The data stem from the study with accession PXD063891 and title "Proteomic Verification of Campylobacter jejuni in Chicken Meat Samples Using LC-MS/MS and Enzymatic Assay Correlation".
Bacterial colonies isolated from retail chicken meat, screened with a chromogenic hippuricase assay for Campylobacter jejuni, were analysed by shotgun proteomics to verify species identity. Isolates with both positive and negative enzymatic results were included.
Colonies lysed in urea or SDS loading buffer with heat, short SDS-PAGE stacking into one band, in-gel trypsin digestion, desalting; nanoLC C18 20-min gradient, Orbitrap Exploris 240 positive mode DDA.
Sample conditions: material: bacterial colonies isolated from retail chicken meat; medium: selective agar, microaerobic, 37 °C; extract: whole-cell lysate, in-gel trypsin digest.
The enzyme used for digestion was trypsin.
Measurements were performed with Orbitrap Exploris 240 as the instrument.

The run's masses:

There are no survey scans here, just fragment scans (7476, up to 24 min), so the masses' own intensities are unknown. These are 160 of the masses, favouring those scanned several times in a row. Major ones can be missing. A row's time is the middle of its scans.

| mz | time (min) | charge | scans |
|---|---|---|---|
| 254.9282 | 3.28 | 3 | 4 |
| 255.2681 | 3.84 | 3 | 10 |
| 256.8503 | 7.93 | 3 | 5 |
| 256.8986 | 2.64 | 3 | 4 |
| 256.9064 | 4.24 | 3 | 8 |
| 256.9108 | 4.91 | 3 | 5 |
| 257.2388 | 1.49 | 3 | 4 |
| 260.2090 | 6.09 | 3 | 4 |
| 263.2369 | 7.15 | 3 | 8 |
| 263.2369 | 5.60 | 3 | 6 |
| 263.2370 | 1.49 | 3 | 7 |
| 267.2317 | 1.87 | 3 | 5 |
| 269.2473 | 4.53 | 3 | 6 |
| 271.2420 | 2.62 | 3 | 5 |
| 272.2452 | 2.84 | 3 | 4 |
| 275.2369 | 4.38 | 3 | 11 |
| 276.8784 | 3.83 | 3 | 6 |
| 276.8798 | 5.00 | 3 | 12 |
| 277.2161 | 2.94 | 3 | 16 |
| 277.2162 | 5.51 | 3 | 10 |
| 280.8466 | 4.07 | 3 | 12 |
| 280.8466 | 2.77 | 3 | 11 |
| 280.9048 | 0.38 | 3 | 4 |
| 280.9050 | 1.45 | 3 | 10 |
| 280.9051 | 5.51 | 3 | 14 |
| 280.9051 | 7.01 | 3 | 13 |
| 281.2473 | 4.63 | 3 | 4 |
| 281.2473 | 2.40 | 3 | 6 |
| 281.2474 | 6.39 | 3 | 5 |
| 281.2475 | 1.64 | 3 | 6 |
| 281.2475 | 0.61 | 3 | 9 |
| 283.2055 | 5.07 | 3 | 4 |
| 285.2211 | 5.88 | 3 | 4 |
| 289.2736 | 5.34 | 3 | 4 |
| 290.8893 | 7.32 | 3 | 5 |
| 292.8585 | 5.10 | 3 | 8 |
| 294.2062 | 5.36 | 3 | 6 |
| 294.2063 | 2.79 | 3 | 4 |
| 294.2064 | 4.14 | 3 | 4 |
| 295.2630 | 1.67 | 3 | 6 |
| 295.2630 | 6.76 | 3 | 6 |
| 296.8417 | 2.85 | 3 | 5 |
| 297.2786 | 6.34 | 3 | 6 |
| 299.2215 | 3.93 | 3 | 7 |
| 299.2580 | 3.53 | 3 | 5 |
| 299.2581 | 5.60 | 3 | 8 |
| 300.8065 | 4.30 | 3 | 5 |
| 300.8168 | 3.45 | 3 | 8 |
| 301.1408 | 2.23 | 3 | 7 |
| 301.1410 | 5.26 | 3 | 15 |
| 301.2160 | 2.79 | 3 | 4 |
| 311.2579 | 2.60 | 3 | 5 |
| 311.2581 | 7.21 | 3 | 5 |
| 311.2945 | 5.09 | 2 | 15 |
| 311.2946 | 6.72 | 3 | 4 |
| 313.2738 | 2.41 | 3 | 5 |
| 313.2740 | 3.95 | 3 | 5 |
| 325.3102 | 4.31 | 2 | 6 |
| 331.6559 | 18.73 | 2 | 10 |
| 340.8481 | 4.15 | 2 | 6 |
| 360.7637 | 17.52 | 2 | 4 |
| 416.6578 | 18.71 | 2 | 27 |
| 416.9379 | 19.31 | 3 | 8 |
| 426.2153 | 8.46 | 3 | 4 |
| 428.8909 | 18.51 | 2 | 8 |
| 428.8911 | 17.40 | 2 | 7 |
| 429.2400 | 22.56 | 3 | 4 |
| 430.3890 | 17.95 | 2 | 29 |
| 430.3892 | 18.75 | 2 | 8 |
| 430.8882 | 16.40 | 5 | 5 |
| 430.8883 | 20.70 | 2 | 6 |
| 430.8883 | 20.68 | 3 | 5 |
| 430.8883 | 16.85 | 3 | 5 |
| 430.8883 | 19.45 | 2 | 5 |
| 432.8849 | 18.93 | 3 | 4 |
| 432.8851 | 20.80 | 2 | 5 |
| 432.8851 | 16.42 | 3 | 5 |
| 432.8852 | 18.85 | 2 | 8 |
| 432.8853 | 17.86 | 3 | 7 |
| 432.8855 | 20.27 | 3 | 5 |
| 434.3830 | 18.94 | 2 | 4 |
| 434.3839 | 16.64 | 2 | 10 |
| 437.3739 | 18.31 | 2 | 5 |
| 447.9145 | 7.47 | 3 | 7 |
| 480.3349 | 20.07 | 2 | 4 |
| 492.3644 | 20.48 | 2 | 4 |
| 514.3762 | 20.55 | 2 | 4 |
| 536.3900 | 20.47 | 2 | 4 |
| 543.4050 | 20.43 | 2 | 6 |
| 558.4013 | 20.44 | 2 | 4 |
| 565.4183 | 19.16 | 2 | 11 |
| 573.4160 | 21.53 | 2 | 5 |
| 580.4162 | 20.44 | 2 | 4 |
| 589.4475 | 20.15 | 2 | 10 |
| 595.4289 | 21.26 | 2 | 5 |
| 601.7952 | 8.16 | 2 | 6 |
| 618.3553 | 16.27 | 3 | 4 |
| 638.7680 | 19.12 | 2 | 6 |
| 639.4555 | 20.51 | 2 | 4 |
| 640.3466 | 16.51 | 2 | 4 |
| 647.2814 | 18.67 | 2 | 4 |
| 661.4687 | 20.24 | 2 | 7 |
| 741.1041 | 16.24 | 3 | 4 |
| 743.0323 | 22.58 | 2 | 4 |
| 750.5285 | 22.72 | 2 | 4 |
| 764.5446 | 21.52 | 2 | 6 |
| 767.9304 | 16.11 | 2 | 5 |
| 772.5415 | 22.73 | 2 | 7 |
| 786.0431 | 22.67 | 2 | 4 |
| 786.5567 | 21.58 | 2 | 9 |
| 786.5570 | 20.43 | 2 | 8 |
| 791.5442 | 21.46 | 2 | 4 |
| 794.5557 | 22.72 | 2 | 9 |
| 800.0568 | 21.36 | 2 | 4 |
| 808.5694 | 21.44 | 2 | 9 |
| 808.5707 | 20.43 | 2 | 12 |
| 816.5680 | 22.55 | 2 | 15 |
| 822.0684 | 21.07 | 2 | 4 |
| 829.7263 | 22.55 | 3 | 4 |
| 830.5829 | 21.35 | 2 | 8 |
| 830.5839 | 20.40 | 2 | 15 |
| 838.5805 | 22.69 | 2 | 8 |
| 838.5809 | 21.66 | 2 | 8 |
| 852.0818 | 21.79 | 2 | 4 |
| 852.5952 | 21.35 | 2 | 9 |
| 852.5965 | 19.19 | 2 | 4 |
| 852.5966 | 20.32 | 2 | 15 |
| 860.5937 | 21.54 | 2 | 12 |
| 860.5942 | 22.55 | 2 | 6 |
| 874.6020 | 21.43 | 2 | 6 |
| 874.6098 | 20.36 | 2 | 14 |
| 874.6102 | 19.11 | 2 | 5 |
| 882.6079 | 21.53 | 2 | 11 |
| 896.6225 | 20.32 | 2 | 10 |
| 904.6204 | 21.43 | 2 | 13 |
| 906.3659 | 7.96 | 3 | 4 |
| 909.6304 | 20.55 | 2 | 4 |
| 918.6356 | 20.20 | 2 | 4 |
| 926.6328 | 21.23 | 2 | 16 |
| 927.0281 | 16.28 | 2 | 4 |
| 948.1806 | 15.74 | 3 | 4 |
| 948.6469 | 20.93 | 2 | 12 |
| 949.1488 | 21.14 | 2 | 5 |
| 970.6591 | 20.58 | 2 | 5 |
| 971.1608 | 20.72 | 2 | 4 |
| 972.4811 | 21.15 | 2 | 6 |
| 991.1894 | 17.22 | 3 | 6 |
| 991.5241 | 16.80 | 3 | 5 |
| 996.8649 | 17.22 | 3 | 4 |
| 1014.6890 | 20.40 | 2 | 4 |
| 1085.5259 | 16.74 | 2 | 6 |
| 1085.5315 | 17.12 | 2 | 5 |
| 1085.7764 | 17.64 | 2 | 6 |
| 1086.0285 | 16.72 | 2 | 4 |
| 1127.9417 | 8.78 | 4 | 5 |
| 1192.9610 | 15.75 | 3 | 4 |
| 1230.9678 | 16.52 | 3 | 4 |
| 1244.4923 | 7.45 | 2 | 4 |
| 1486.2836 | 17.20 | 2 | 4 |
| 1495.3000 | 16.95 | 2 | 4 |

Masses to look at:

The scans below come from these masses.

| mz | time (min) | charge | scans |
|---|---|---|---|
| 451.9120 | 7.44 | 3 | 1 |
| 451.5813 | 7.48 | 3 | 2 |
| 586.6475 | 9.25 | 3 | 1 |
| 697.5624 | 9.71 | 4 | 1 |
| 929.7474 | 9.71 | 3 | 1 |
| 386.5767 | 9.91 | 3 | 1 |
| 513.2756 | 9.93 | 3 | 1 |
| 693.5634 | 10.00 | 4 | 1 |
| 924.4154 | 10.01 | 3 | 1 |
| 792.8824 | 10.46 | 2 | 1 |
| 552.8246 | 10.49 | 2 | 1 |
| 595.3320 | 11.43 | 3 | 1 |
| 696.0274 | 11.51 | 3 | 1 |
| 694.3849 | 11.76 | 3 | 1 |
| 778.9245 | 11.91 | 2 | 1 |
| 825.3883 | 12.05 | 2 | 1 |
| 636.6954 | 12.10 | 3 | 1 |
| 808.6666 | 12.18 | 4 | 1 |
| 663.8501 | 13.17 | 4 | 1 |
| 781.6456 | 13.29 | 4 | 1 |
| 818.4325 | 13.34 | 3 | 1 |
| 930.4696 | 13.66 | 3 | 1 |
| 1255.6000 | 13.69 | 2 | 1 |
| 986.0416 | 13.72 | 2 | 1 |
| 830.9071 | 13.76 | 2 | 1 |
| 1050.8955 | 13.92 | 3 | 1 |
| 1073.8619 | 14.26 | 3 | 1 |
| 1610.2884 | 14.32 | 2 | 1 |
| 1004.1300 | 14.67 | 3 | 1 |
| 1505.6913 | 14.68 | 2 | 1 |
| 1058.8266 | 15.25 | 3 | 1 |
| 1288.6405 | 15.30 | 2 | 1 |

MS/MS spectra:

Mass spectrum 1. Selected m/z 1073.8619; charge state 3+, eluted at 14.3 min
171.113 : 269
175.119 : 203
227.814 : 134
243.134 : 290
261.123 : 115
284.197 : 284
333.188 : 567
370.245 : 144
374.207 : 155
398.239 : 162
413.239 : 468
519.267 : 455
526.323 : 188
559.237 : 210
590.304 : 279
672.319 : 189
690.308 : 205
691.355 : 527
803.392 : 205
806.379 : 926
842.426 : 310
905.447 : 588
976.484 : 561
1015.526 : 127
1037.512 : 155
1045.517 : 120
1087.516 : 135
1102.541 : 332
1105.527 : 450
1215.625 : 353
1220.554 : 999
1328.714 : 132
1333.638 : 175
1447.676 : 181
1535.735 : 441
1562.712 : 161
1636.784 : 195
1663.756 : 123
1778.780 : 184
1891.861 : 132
Interpreted peaks:
175.119 y1 +R
333.188 y3 +GT
519.267 y4 +W
590.304 y5 +A
691.355 y6 +T
806.379 y7 +D
905.447 y8 +V
976.484 y9 +A
1105.527 y10 +E
1220.554 y11 +D
1333.638 y12 +L
1447.676 y13 +N
1562.712 y14 +D
1663.756 y15 +T
1778.780 y16 +D
1891.861 y17 +L
171.113 b2 +AV
284.197 b3 +L
413.239 b4 +E
526.323 b5 +L
842.426 b9
1102.541 b11 +PY
1215.625 b12 +I
1328.714 b13 +I
1087.516 y10-18
243.134 int(LE)
261.123 int(PY)
374.207 int(PYI)
Assignment: AVLELGGSDPYIILDTDNLDEAVDTAWGTR
Probability correct: 0.99

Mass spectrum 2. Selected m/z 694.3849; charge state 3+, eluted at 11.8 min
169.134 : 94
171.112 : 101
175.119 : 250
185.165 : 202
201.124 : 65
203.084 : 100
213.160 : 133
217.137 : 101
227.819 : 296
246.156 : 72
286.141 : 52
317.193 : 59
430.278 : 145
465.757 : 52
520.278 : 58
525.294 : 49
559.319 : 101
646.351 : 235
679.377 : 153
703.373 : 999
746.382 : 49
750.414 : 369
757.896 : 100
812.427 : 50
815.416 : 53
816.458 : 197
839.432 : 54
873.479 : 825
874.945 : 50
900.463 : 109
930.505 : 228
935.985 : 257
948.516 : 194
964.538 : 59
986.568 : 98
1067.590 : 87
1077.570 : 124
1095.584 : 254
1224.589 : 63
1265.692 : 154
Interpreted peaks:
175.119 y1 +R
246.156 y2 +A
317.193 y3 +A
430.278 y4 +I
559.319 y5 +E
646.351 y6 +S
703.373 y7 +G
816.458 y8 +L
873.479 y9 +G
986.568 y10 +L
213.160 b2 +LV
679.377 b6
750.414 b7 +A
948.516 b9 +PT
1095.584 b10 +F
1265.692 b12 +LG
757.896 y15-17^2+
930.505 b9-18
465.757 b9-18^2+
1077.570 b10-18
185.165 a2
1067.590 a10
171.112 int(LG)
201.124 int(VT)
Assignment: LVVTHEAPTFLGLGSEIAAR
Probability correct: 0.99

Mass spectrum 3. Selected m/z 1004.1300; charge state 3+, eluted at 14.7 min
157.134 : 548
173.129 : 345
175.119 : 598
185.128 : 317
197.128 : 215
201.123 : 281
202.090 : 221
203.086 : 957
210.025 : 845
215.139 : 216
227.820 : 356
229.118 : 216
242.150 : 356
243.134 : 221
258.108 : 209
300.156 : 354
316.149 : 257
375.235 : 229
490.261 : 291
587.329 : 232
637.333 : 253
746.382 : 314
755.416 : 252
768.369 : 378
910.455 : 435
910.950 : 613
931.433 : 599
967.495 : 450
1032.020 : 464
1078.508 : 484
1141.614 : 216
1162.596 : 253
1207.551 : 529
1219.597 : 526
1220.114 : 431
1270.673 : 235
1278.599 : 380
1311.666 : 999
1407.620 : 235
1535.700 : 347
Interpreted peaks:
175.119 y1 +R
375.235 y3 +SI
490.261 y4 +D
637.333 y5 +F
768.369 y6 +M
931.433 y7 +Y
1078.508 y8 +F
1207.551 y9 +E
1278.599 y10 +A
1407.620 y11 +E
1535.700 y13 +GA
746.382 b7-17
242.150 int(GIA)
258.108 int(GAE)
300.156 int(IAD)
316.149 int(DTV)
Assignment: YLQSTGIADTVYYGAEAEFYMFDSIR
Probability correct: 0.90

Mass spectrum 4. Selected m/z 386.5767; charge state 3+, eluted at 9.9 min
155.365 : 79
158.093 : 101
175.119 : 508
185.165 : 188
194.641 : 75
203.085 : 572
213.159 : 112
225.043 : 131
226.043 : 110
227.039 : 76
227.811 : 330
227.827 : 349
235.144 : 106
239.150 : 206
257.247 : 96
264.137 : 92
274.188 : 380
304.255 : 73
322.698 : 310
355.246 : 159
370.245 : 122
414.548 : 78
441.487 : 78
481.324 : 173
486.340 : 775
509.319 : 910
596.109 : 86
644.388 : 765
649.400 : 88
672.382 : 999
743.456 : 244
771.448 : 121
Interpreted peaks:
175.119 y1 +R
274.188 y2 +V
486.340 y4 +VL
649.400 y5 +Y
355.246 b3 +VRV
509.319 b5 +PG
672.382 b6 +Y
771.448 b7 +V
158.093 y1-17
370.245 y3-17
239.150 b2-17
481.324 a5
644.388 a6
743.456 a7
185.165 int(VL-28)
213.159 int(VL)
Assignment: VRVPGYVLVR
Probability correct: 0.99

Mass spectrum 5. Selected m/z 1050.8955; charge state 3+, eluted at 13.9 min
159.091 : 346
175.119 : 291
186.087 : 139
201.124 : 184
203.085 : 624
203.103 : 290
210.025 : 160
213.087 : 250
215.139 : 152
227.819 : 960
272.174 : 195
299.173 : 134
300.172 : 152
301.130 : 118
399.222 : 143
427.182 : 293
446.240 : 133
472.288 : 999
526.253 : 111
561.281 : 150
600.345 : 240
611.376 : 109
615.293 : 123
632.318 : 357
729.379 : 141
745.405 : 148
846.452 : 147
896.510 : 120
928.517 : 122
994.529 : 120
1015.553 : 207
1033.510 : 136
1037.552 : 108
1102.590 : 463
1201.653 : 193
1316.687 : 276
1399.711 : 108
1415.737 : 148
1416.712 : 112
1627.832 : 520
Interpreted peaks:
175.119 y1 +R
472.288 y4 +PSL
600.345 y5 +Q
928.517 y8 +NTL
1015.553 y9 +S
1102.590 y10 +S
1201.653 y11 +V
1316.687 y12 +D
1415.737 y13 +V
1627.832 y15 +PD
300.172 b2 +LW
994.529 b9-18
272.174 a2
201.124 int(SI)
213.087 int(PD)
215.139 int(IT)
399.222 int(PSIT)
427.182 int(PDVD)
526.253 int(PDVDV)
611.376 int(PSITVI)
159.091 imm. W
Assignment: LWSQPSITVIGLDIPDVDVSSNTLQPSLR
Probability correct: 0.90

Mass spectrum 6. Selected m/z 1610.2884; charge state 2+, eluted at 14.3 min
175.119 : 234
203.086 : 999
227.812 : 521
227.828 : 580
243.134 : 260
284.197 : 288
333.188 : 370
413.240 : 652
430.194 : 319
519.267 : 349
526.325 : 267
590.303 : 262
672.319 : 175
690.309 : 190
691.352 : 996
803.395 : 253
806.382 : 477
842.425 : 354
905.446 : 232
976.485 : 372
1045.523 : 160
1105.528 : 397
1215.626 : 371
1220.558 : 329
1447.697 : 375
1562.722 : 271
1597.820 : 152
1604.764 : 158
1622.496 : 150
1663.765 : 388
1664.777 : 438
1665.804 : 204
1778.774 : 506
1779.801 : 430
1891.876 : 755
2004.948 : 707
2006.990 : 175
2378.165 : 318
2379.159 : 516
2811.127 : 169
Same neutral mass as scan 1, in a different charge state and at about the same time. The peaks in common include scan 1's y9, y10, y11, y13, y14, y15, y16 and y17.
Interpreted peaks:
175.119 y1 +R
333.188 y3 +GT
519.267 y4 +W
590.303 y5 +A
691.352 y6 +T
806.382 y7 +D
905.446 y8 +V
976.485 y9 +A
1105.528 y10 +E
1220.558 y11 +D
1447.697 y13 +NL
1562.722 y14 +D
1663.765 y15 +T
1778.774 y16 +D
1891.876 y17 +L
2004.948 y18 +I
2378.165 y21 +PYI
284.197 b3 +AVL
413.240 b4 +E
526.325 b5 +L
842.425 b9
1215.626 b12 +PYI
243.134 int(LE)
1664.777 y15 isotope
2379.159 y21 isotope
Assignment: AVLELGGSDPYIILDTDNLDEAVDTAWGTR
Probability correct: 0.99

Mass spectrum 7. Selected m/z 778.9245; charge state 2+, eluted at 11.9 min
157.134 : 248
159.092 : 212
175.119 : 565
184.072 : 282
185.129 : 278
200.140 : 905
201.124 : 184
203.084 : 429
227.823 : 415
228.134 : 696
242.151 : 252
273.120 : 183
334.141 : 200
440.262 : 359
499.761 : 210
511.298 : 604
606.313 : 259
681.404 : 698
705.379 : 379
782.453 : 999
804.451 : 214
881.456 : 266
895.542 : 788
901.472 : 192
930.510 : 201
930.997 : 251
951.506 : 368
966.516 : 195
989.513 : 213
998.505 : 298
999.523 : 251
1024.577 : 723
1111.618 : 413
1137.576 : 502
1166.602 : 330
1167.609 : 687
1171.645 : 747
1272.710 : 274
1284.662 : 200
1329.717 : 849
Interpreted peaks:
175.119 y1 +R
440.262 y4 +PAP
511.298 y5 +A
681.404 y7 +GI
782.453 y8 +T
895.542 y9 +L
1024.577 y10 +E
1171.645 y11 +F
1329.717 y13 +GT
228.134 b2 +NL
200.140 a2
157.134 int(IA-28)
185.129 int(IA)
242.151 int(GIA)
Assignment: NLGTFELTGIAPAPR
Probability correct: 0.99
Probably co-isolated: GSGAFGEFVVTGDVSK/2 at m/z 778.88, with b4 273.120, y6 606.313, y7 705.379, y8 804.451, y11 1137.576

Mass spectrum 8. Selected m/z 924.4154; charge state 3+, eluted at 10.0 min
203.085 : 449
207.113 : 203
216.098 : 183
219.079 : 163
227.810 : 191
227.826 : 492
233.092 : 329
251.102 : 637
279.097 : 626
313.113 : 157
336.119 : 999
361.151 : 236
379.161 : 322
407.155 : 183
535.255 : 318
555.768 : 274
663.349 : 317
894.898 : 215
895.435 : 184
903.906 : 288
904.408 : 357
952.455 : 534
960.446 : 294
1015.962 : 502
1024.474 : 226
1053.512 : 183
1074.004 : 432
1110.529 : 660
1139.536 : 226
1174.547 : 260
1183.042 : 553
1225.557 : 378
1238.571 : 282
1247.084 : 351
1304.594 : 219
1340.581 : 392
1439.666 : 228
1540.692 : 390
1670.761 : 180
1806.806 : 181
Interpreted peaks:
535.255 y4
663.349 y5 +K
895.435 y7 +TM
952.455 y8 +G
1053.512 y9 +T
1110.529 y10 +G
555.768 y10^2+
1225.557 y11 +D
1340.581 y12 +D
1439.666 y13 +V
1540.692 y14 +T
1806.806 y16 +HE
903.906 y16^2+
960.446 y17^2+ +L
1024.474 y18^2+ +Q
1074.004 y19^2+ +V
1139.536 y20^2+ +M
1183.042 y21^2+ +S
1247.084 y23^2+ +GA
1304.594 y24^2+ +D
279.097 b2 +YD
336.119 b3 +G
407.155 b4 +A
894.898 y16-18^2+
1015.962 y18-17^2+
1174.547 y21-17^2+
1238.571 y23-17^2+
251.102 a2
379.161 a4
216.098 int(GAS)
219.079 int(SM)
904.408 y16^2+ isotope
Assignment: YDGASMVQLHETVDDGTGTMKMQEK
Probability correct: 0.99

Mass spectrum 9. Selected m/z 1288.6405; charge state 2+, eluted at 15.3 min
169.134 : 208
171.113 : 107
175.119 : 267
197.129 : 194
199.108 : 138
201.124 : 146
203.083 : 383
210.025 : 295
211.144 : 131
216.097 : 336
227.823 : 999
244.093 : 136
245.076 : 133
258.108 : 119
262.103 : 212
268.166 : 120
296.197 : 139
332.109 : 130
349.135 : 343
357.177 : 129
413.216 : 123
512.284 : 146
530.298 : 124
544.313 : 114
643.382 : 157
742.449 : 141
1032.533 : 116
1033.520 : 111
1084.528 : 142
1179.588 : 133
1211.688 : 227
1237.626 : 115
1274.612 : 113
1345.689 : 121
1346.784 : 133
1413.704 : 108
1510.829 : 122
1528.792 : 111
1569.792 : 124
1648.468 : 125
Interpreted peaks:
262.103 y2 +QD
349.135 y3 +S
201.124 b2 +IS
544.313 b5 +FPV
643.382 b6 +V
244.093 y2-18
245.076 y2-17
332.109 y3-17
1084.528 b10-18
296.197 int(PVV)
357.177 int(QDL)
Assignment: ISFPVVSEQDLESSLGNLAAAVSQD
Probability correct: 0.60
Not ruled out: another sequence or form [0.40]

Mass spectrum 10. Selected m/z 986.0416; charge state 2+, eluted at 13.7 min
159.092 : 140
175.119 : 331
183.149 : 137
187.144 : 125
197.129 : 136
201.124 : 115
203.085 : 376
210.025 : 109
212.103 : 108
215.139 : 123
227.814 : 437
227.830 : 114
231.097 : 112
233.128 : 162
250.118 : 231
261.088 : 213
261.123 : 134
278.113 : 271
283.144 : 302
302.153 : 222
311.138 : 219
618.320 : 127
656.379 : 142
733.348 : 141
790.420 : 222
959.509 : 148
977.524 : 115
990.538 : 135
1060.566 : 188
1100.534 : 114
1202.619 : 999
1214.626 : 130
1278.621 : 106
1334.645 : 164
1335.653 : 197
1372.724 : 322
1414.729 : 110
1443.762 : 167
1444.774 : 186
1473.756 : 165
Interpreted peaks:
175.119 y1 +R
790.420 y7
990.538 y9 +SI
1202.619 y11 +PD
1372.724 y13 +GL
1443.762 y14 +A
203.085 b2 +MA
302.153 b3 +V
656.379 b7
977.524 precursor-17^2+
1444.774 y14 isotope
Assignment: MAVLLAGLPDSIPGFTVNR
Probability correct: 0.99

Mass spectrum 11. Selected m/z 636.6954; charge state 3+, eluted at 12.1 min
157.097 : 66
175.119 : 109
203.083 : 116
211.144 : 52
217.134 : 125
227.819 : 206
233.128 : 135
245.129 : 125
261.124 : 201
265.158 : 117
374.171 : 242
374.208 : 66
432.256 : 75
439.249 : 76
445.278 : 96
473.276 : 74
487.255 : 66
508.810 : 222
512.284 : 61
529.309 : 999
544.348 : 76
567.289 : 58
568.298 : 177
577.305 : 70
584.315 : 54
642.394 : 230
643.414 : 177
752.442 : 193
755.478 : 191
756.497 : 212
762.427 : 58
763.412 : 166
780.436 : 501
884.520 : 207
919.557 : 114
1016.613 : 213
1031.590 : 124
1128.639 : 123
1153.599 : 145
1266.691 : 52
Interpreted peaks:
175.119 y1 +R
432.256 y4 +SVA
529.309 y5 +P
265.158 y5^2+
642.394 y6 +L
755.478 y7 +L
884.520 y8 +E
1031.590 y9 +F
1128.639 y10 +P
584.315 b5
780.436 b7 +PV
439.249 b8^2+ +P
1153.599 b10 +FE
577.305 b10^2+
1266.691 b11 +L
512.284 y5-17
567.289 b5-17
762.427 b7-18
763.412 b7-17
568.298 b10-18^2+
752.442 a7
211.144 int(LP)
217.134 int(PF-28)
245.129 int(PF)
374.171 int(PFE)
487.255 int(PFEL)
Assignment: QLDRAPVPFELLPSVAR
Probability correct: 0.99

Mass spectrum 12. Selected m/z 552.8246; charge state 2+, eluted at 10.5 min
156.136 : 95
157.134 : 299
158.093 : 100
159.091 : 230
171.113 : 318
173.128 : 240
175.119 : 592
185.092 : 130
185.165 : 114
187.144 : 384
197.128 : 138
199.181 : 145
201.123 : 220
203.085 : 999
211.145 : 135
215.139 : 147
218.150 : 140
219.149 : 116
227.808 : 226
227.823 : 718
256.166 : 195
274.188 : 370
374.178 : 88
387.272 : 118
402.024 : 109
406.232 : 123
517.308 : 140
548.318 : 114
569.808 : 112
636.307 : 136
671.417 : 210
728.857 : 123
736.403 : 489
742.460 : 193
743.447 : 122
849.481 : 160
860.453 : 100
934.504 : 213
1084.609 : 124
Interpreted peaks:
218.150 y2 +AK
736.403 y7
849.481 y8 +L
517.308 y10^2+ +AL
256.166 b3 +AAL
201.123 y2-17
Assignment: AALLGANYIAK
Probability correct: 0.75
Not ruled out: another sequence or form [0.25]

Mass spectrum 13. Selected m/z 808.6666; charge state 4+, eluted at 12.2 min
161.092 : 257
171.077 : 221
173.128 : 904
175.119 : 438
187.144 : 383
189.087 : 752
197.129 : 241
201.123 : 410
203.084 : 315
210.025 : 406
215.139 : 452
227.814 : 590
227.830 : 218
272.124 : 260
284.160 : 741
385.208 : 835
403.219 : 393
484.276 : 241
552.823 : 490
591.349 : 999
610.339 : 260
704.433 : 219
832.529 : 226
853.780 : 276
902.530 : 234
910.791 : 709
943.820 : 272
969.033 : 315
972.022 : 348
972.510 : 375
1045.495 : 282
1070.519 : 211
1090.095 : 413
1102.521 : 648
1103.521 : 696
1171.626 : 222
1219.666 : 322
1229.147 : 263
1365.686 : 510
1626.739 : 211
Interpreted peaks:
591.349 y5
704.433 y6 +L
832.529 y7 +K
552.823 y10^2+ +GSQ
1219.666 y11 +D
610.339 y11^2+
969.033 y17^2+
1090.095 y19^2+ +EI
1171.626 y20^2+ +Y
1229.147 y21^2+ +D
1365.686 y24^2+ +GDT
910.791 y24^3+
943.820 y25^3+ +V
189.087 b2 +ST
403.219 b4 +LT
171.077 b2-18
284.160 b3-18
385.208 b4-18
484.276 b5-18
161.092 a2
173.128 int(TV-28)
187.144 int(TL-28)
197.129 int(TL-18)
201.123 int(TV)
215.139 int(TL)
272.124 int(VGD)
Assignment: STLTVGDTDYEIYRLDAVDGSQKLPFSLK
Probability correct: 0.90

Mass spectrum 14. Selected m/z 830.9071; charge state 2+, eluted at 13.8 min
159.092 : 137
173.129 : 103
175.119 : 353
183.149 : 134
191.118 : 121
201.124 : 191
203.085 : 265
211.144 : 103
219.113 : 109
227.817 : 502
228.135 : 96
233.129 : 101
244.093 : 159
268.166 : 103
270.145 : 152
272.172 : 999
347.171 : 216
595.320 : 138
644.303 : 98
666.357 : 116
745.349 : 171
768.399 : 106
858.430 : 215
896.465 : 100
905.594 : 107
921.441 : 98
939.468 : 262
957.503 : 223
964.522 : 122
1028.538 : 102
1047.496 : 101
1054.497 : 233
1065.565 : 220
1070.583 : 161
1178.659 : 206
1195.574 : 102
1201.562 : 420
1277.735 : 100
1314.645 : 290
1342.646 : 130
Interpreted peaks:
175.119 y1 +R
595.320 y5
666.357 y6 +A
939.468 y8 +SW
1054.497 y9 +D
1201.562 y10 +F
1314.645 y11 +L
219.113 b2 +AF
347.171 b3 +Q
191.118 a2
159.092 imm. W
Assignment: AFQLFDSWAGYLSR
Probability correct: 0.99

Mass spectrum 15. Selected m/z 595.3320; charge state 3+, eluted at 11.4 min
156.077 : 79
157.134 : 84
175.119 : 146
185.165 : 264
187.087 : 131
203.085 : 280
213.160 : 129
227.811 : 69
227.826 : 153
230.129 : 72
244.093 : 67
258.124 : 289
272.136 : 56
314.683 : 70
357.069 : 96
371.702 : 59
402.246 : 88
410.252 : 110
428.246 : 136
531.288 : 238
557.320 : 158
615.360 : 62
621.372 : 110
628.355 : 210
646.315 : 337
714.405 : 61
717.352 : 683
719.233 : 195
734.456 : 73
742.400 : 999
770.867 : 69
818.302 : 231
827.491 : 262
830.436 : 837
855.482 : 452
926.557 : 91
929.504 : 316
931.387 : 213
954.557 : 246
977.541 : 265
Interpreted peaks:
175.119 y1 +R
402.246 y3 +IN
531.288 y4 +E
646.315 y5 +D
717.352 y6 +A
830.436 y7 +I
929.504 y8 +V
410.252 b4
557.320 b5 +F
628.355 b6 +A
314.683 b6^2+
742.400 b7 +N
371.702 b7^2+
855.482 b8 +I
428.246 b8^2+
954.557 b9 +V
272.136 y2-17
714.405 a7
827.491 a8
926.557 a9
185.165 int(IV-28)
213.160 int(IV)
Assignment: RGPVFANIVIADEINR
Probability correct: 0.99

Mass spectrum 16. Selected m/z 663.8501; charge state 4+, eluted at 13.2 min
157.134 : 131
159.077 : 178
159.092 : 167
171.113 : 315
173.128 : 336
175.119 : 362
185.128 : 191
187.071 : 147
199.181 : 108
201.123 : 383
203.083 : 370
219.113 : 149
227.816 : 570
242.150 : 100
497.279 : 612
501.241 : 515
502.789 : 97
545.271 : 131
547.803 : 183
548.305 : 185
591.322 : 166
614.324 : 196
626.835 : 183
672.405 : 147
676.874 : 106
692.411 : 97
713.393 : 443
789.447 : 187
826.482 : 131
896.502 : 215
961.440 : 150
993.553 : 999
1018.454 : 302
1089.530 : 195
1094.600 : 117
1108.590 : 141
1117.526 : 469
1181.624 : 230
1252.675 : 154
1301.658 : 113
Interpreted peaks:
175.119 y1 +R
692.411 y5
896.502 y7 +GF
993.553 y8 +P
497.279 y8^2+
1094.600 y9 +T
547.803 y9^2+
1181.624 y10 +S
591.322 y10^2+
1252.675 y11 +A
626.835 y11^2+
187.071 b2 +GE
961.440 b9
1018.454 b10 +G
1117.526 b11 +V
1301.658 b13 +LA
159.077 a2
1089.530 a11
157.134 int(LA-28)
171.113 int(AV)
185.128 int(LA)
242.150 int(AVA)
548.305 y9^2+ isotope
Assignment: GEDAGRLFDGVLAVASTPGFFELKR
Probability correct: 0.99

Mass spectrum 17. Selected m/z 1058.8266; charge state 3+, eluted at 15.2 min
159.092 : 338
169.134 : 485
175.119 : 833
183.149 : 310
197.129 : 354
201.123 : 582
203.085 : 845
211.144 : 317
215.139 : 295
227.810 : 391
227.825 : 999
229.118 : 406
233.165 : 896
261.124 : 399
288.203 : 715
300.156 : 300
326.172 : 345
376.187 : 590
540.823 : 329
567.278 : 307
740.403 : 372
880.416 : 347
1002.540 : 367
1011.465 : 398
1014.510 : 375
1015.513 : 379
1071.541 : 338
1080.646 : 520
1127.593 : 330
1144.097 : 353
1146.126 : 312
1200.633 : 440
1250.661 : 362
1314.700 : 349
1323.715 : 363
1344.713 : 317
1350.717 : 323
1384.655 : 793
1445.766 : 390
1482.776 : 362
Interpreted peaks:
175.119 y1 +R
880.416 y7
1011.465 y8 +M
1384.655 y11 +PYI
Assignment: EFFQTLAEIQFESGYPYIMFEDTVNR
Probability correct: 0.50
Not ruled out: EFFQTLAELQFESGYPYIMFEDTVNR [0.05]; another sequence or form [0.45]

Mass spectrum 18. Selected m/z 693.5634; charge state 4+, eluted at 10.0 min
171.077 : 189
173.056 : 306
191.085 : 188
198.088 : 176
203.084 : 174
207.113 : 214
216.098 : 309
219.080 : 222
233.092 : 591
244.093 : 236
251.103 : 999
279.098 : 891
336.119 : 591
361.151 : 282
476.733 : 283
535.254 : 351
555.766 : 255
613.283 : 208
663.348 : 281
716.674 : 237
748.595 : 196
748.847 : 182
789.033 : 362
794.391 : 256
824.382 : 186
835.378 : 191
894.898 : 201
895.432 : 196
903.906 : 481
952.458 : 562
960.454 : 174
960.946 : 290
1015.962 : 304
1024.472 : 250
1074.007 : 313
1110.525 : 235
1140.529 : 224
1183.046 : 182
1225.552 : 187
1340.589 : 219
Same neutral mass as scan 8, at another charge and at about the same time. The peaks in common include that scan's y10^2+, y11, y12, y16^2+, y17^2+, y18^2+, y19^2+ and y21^2+.
Interpreted peaks:
535.254 y4
663.348 y5 +K
794.391 y6 +M
895.432 y7 +T
952.458 y8 +G
476.733 y8^2+
1110.525 y10 +GT
555.766 y10^2+
1225.552 y11 +D
613.283 y11^2+
1340.589 y12 +D
835.378 y15^2+ +ETV
903.906 y16^2+ +H
960.454 y17^2+ +L
1024.472 y18^2+ +Q
1074.007 y19^2+ +V
1183.046 y21^2+ +SM
789.033 y21^3+
279.098 b2 +YD
336.119 b3 +G
894.898 y16-18^2+
1015.962 y18-17^2+
251.103 a2
173.056 int(DG)
191.085 int(SM-28)
198.088 int(GAS-18)
216.098 int(GAS)
219.080 int(SM)
244.093 int(DGA)
Assignment: YDGASMVQLHETVDDGTGTMKMQEK
Probability correct: 0.99

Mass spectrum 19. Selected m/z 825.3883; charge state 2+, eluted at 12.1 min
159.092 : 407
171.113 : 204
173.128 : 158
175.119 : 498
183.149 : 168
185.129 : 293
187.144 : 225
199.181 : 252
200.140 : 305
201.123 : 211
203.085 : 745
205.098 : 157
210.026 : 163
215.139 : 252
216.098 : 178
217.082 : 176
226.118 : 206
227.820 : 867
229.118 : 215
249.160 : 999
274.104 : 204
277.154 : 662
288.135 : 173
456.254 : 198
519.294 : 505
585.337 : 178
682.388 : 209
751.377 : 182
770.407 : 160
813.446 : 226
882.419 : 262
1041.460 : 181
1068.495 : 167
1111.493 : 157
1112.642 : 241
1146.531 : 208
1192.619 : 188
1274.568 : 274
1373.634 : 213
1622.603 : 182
Interpreted peaks:
519.294 y5
751.377 y7 +TM
1111.493 y10 +NMD
1274.568 y11 +Y
1373.634 y12 +V
277.154 b2 +YI
200.140 y2-18
201.123 y2-17
249.160 a2
Assignment: YIVYNMDTMPFGAK
Probability correct: 0.90

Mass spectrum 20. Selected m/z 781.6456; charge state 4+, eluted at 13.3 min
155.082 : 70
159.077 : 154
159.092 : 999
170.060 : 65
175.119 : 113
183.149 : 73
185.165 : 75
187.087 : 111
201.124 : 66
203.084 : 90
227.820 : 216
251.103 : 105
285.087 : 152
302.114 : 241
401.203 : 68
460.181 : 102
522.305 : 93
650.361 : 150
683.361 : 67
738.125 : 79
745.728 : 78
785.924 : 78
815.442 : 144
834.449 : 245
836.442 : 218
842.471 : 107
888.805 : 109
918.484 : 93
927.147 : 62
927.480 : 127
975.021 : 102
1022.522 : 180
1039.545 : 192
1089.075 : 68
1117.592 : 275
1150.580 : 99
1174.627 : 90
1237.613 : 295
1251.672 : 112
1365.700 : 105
Interpreted peaks:
175.119 y1 +R
522.305 y4 +TFV
650.361 y5 +Q
836.442 y6 +W
1022.522 y7 +W
1150.580 y8 +Q
1237.613 y9 +S
1365.700 y10 +K
683.361 y10^2+
918.484 y14^2+
975.021 y15^2+ +L
1039.545 y16^2+ +E
1089.075 y17^2+ +V
1117.592 y18^2+ +G
815.442 y20^3+ +PL
834.449 y21^3+ +G
888.805 y22^3+ +Y
927.147 y23^3+ +D
159.077 b2 +SA
460.181 b4 +WD
155.082 int(GP)
302.114 int(WD)
159.092 imm. W
927.480 y23^3+ isotope
Assignment: SAWDYGPLGVELKDNIKSQWWQTFVR
Probability correct: 0.99

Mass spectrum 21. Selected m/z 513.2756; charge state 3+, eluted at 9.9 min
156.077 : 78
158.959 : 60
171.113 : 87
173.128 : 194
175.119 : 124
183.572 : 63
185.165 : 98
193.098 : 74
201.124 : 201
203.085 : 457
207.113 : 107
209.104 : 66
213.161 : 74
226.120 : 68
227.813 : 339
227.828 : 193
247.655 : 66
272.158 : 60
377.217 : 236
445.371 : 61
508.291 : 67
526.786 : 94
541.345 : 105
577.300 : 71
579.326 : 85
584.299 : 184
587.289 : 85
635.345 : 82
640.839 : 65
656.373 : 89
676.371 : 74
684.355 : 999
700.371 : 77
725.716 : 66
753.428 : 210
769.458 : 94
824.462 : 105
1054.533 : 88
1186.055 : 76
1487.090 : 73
Interpreted peaks:
175.119 y1 +R
508.291 y4 +YLG
579.326 y5 +A
676.371 y6 +P
526.786 y9^2+ +RGY
584.299 y10^2+ +D
640.839 y11^2+ +I
684.355 y12^2+ +S
171.113 b2 +AV
Assignment: AVSIDRGYPAYLGR
Probability correct: 0.99

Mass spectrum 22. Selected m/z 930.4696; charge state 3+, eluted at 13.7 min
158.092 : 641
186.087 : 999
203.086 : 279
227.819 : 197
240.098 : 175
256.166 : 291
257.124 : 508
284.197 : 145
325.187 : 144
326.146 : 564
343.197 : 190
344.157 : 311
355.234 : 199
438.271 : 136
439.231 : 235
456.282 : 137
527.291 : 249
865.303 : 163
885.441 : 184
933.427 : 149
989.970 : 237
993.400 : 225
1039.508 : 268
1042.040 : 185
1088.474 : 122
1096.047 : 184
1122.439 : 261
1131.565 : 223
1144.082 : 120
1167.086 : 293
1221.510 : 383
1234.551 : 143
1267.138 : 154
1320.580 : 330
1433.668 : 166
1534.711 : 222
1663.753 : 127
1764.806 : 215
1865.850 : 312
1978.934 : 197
Interpreted peaks:
865.303 y7
993.400 y8 +K
1122.439 y9 +E
1221.510 y10 +V
1320.580 y11 +V
1433.668 y12 +L
1534.711 y13 +T
1663.753 y14 +E
1764.806 y15 +T
1865.850 y16 +T
933.427 y16^2+
1978.934 y17 +L
989.970 y17^2+
1039.508 y18^2+ +V
1096.047 y19^2+ +L
1131.565 y20^2+ +A
1167.086 y21^2+ +A
1267.138 y23^2+ +SI
186.087 b2 +NA
257.124 b3 +A
344.157 b4 +S
240.098 b3-17
326.146 b4-18
439.231 b5-18
158.092 a2
256.166 int(IAA)
284.197 int(ALV)
343.197 int(AASI)
355.234 int(AALV)
456.282 int(VVEK)
Assignment: NAASIAALVLTTETLVVEKKDDEDED
Probability correct: 0.99

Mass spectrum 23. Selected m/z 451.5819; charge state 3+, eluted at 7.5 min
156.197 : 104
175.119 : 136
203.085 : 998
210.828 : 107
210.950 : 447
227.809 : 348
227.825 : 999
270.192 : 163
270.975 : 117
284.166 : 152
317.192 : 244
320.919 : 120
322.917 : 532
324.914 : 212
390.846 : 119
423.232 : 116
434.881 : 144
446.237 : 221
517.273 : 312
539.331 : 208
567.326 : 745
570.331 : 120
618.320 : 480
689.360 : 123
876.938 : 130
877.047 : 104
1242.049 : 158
Interpreted peaks:
175.119 y1 +R
317.192 y3 +AA
446.237 y4 +E
517.273 y5 +A
618.320 y6 +T
689.360 y7 +A
270.192 b2 +LR
567.326 b5 +PAE
284.166 b5^2+
539.331 a5
Assignment: LRPAEPATAEAAR
Probability correct: 0.99

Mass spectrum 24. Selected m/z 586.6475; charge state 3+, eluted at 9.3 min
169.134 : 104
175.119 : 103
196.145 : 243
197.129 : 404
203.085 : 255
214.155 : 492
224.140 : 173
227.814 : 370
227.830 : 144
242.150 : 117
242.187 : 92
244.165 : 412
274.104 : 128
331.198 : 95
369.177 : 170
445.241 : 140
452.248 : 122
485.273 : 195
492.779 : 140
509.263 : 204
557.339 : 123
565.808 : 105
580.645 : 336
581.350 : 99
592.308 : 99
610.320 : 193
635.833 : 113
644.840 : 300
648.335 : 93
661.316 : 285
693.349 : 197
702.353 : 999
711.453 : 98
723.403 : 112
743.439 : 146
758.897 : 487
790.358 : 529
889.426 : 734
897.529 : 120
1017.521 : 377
Interpreted peaks:
244.165 y2 +PK
331.198 y3 +S
445.241 y4 +N
661.316 y6 +SE
790.358 y7 +E
889.426 y8 +V
1017.521 y9 +K
509.263 y9^2+
565.808 y10^2+ +I
644.840 y12^2+ +GT
702.353 y13^2+ +D
758.897 y14^2+ +I
242.150 b2 +QI
635.833 y12-18^2+
693.349 y13-18^2+
224.140 b2-18
452.248 b4-18
610.320 b6-18
723.403 b7-18
214.155 a2
580.645 precursor-18^3+
242.187 int(IK)
274.104 int(DGT)
Assignment: QIIDGTIKVESENSPK
Probability correct: 0.99

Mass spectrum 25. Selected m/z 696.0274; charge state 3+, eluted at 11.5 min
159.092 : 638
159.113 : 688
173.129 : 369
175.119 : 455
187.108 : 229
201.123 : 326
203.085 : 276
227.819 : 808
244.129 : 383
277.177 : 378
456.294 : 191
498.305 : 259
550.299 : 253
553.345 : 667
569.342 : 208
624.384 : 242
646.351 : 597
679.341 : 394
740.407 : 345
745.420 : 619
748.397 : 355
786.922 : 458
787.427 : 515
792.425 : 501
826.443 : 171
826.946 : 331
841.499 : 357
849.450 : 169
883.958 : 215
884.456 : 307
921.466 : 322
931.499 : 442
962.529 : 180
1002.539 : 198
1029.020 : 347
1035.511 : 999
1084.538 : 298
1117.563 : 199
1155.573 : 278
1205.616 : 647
Interpreted peaks:
175.119 y1 +R
646.351 y5
745.420 y6 +V
931.499 y7 +W
1002.539 y8 +A
1117.563 y9 +D
498.305 b4
569.342 b5 +A
1084.538 b10
1155.573 b11 +A
159.092 imm. W
Assignment: DRLIAQSGQDAWVQELTR
Probability correct: 0.90

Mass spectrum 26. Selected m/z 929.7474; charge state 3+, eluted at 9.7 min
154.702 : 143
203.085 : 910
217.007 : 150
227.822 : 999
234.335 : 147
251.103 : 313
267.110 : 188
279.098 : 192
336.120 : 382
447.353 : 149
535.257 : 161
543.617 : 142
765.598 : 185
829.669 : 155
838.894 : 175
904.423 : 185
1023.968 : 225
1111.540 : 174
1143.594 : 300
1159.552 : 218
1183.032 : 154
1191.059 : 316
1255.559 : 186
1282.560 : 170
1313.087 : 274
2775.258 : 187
Interpreted peaks:
535.257 y4
1191.059 y21^2+
279.098 b2 +YD
336.120 b3 +G
251.103 a2
Assignment: YDGASM(ox)VQLHETVDDGTGTMKMQEK
Probability correct: 0.35
Not ruled out: YDGASMVQLHETVDDGTGTM(ox)KMQEK [0.20]; another sequence or form [0.45]

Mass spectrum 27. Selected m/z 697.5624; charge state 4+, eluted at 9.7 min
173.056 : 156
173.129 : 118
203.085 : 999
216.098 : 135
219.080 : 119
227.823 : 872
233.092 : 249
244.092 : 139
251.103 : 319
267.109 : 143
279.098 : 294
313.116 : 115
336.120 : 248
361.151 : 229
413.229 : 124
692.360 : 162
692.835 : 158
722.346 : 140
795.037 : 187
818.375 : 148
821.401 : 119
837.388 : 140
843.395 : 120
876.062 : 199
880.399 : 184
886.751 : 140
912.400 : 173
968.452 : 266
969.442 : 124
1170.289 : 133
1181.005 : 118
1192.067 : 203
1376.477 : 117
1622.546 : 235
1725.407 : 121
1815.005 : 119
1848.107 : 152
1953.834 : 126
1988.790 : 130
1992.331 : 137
Interpreted peaks:
968.452 y8
279.098 b2 +YD
336.120 b3 +G
251.103 a2
Assignment: YDGASMVQLHETVDDGTGTMKM(ox)QEK
Probability correct: 0.30
Not ruled out: YDGASMVQLHETVDDGTGTM(ox)KMQEK [0.25]; another sequence or form [0.45]

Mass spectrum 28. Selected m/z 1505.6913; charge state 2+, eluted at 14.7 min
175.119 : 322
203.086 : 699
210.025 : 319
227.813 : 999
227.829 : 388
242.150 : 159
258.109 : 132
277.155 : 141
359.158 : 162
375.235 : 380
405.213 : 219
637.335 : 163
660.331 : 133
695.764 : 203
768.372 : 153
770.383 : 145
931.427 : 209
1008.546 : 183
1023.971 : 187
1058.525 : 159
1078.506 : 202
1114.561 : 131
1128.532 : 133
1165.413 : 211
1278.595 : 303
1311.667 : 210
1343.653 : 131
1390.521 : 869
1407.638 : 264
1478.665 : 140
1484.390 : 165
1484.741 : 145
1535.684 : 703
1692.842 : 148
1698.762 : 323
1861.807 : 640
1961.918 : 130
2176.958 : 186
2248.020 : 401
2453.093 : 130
The same neutral mass as scan 3, at another charge and at about the same time. The peaks in common include that scan's y3, y5, y6, y7, y8, y10, y11 and y13.
Interpreted peaks:
175.119 y1 +R
375.235 y3 +SI
637.335 y5 +FD
768.372 y6 +M
931.427 y7 +Y
1078.506 y8 +F
1278.595 y10 +AE
1407.638 y11 +E
1478.665 y12 +A
1535.684 y13 +G
1698.762 y14 +Y
1861.807 y15 +Y
2176.958 y18 +DTV
2248.020 y19 +A
277.155 b2 +YL
405.213 b3 +Q
242.150 int(LQ)
258.109 int(GAE)
Assignment: YLQSTGIADTVYYGAEAEFYMFDSIR
Probability correct: 0.99

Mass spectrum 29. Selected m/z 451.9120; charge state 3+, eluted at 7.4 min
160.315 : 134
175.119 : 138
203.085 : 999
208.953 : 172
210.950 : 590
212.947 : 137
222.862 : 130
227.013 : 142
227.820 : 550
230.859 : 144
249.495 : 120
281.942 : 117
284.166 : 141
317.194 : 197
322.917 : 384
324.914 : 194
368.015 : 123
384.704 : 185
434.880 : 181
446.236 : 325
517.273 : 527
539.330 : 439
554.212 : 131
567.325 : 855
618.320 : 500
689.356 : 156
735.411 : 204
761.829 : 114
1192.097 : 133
Interpreted peaks:
175.119 y1 +R
317.194 y3 +AA
446.236 y4 +E
517.273 y5 +A
618.320 y6 +T
689.356 y7 +A
567.325 b5
284.166 b5^2+
735.411 b7 +PA
384.704 y8-18^2+
539.330 a5
Assignment: LRPAEPATAEAAR selected as M+1
Probability correct: 0.99

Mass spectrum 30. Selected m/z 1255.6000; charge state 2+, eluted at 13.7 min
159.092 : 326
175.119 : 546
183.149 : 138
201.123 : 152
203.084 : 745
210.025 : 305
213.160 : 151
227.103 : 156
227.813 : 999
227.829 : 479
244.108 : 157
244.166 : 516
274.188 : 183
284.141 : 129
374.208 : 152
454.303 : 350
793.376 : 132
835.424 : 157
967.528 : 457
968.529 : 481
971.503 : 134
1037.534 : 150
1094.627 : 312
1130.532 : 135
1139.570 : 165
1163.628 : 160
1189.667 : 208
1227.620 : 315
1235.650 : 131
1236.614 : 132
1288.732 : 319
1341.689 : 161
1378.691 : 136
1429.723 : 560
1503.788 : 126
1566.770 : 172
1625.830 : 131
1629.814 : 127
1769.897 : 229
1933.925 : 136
Interpreted peaks:
244.166 y2 +PK
454.303 y4 +PL
967.528 y8
1139.570 y10 +GD
244.108 b2 +WG
159.092 imm. W
968.529 y8 isotope
Assignment: WGFTSYGSGDLLSGDPETWPLPK
Probability correct: 0.60
Not ruled out: another sequence or form [0.40]

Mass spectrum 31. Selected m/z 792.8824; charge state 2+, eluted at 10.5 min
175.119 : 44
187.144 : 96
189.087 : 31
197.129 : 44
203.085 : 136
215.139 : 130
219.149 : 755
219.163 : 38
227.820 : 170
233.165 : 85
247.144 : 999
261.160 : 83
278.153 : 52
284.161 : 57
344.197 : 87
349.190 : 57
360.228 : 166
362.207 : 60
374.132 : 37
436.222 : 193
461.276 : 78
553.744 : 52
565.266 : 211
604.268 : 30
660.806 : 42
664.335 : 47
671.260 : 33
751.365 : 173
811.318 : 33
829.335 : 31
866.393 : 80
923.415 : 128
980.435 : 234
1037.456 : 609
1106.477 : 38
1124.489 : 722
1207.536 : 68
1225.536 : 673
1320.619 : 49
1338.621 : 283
Interpreted peaks:
278.153 y2 +MK
349.190 y3 +A
436.222 y4 +S
565.266 y5 +E
664.335 y6 +V
751.365 y7 +S
866.393 y8 +D
923.415 y9 +G
980.435 y10 +G
1037.456 y11 +G
1124.489 y12 +S
1225.536 y13 +T
1338.621 y14 +L
247.144 b2 +VF
360.228 b3 +L
461.276 b4 +T
1106.477 y12-18
553.744 y12-18^2+
1207.536 y13-18
604.268 y13-18^2+
1320.619 y14-18
660.806 y14-18^2+
219.149 a2
187.144 int(LT-28)
189.087 int(TS)
197.129 int(LT-18)
203.085 int(AM)
215.139 int(LT)
233.165 int(FL-28)
261.160 int(FL)
344.197 int(FLT-18)
362.207 int(FLT)
Assignment: VFLTSGGGDSVESAMK
Probability correct: 0.99

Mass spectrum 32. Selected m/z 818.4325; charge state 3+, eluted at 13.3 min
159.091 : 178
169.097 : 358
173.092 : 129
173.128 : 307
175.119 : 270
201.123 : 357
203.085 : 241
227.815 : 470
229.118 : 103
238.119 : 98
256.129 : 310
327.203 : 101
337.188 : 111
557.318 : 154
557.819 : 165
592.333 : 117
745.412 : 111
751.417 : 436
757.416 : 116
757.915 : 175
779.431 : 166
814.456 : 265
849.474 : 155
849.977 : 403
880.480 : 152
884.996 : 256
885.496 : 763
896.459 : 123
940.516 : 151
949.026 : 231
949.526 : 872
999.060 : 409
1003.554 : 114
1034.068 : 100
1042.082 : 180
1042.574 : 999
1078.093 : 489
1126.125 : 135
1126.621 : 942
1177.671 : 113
Interpreted peaks:
779.431 y7
880.480 y8 +T
1177.671 y11 +AIL
159.091 imm. W
Assignment: GAPAAHEVWGNSVAILTGDLLFSK
Probability correct: 0.60
Not ruled out: another sequence or form [0.40]

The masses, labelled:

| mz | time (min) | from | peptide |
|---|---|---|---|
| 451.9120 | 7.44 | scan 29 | LRPAEPATAEAAR selected as M+1 |
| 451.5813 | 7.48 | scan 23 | LRPAEPATAEAAR |
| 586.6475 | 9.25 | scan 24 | QIIDGTIKVESENSPK |
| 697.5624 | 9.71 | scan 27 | YDGASMVQLHETVDDGTGTMKM(ox)QEK (only a guess) |
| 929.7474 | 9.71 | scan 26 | YDGASM(ox)VQLHETVDDGTGTMKMQEK (only a guess) |
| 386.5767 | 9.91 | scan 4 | VRVPGYVLVR |
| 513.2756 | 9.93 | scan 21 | AVSIDRGYPAYLGR |
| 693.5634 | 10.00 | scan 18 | YDGASMVQLHETVDDGTGTMKMQEK |
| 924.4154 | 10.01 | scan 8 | YDGASMVQLHETVDDGTGTMKMQEK |
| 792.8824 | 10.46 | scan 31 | VFLTSGGGDSVESAMK |
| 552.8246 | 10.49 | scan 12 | AALLGANYIAK (uncertain) |
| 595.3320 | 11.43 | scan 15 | RGPVFANIVIADEINR |
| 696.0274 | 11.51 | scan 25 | DRLIAQSGQDAWVQELTR |
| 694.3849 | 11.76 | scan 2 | LVVTHEAPTFLGLGSEIAAR |
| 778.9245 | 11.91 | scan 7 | NLGTFELTGIAPAPR |
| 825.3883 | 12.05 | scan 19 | YIVYNMDTMPFGAK |
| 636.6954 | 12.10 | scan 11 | QLDRAPVPFELLPSVAR |
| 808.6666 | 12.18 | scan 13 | STLTVGDTDYEIYRLDAVDGSQKLPFSLK |
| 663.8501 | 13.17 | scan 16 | GEDAGRLFDGVLAVASTPGFFELKR |
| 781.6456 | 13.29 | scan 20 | SAWDYGPLGVELKDNIKSQWWQTFVR |
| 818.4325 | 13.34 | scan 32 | GAPAAHEVWGNSVAILTGDLLFSK (uncertain) |
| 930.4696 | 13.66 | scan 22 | NAASIAALVLTTETLVVEKKDDEDED |
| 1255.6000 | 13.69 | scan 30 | WGFTSYGSGDLLSGDPETWPLPK (uncertain) |
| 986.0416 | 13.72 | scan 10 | MAVLLAGLPDSIPGFTVNR |
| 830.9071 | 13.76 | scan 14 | AFQLFDSWAGYLSR |
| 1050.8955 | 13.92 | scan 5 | LWSQPSITVIGLDIPDVDVSSNTLQPSLR |
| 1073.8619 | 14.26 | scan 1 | AVLELGGSDPYIILDTDNLDEAVDTAWGTR |
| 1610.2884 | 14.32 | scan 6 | AVLELGGSDPYIILDTDNLDEAVDTAWGTR |
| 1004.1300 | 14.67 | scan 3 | YLQSTGIADTVYYGAEAEFYMFDSIR |
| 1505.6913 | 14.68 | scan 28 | YLQSTGIADTVYYGAEAEFYMFDSIR |
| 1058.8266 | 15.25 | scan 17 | EFFQTLAEIQFESGYPYIMFEDTVNR (uncertain) |
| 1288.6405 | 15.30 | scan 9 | ISFPVVSEQDLESSLGNLAAAVSQD (uncertain) |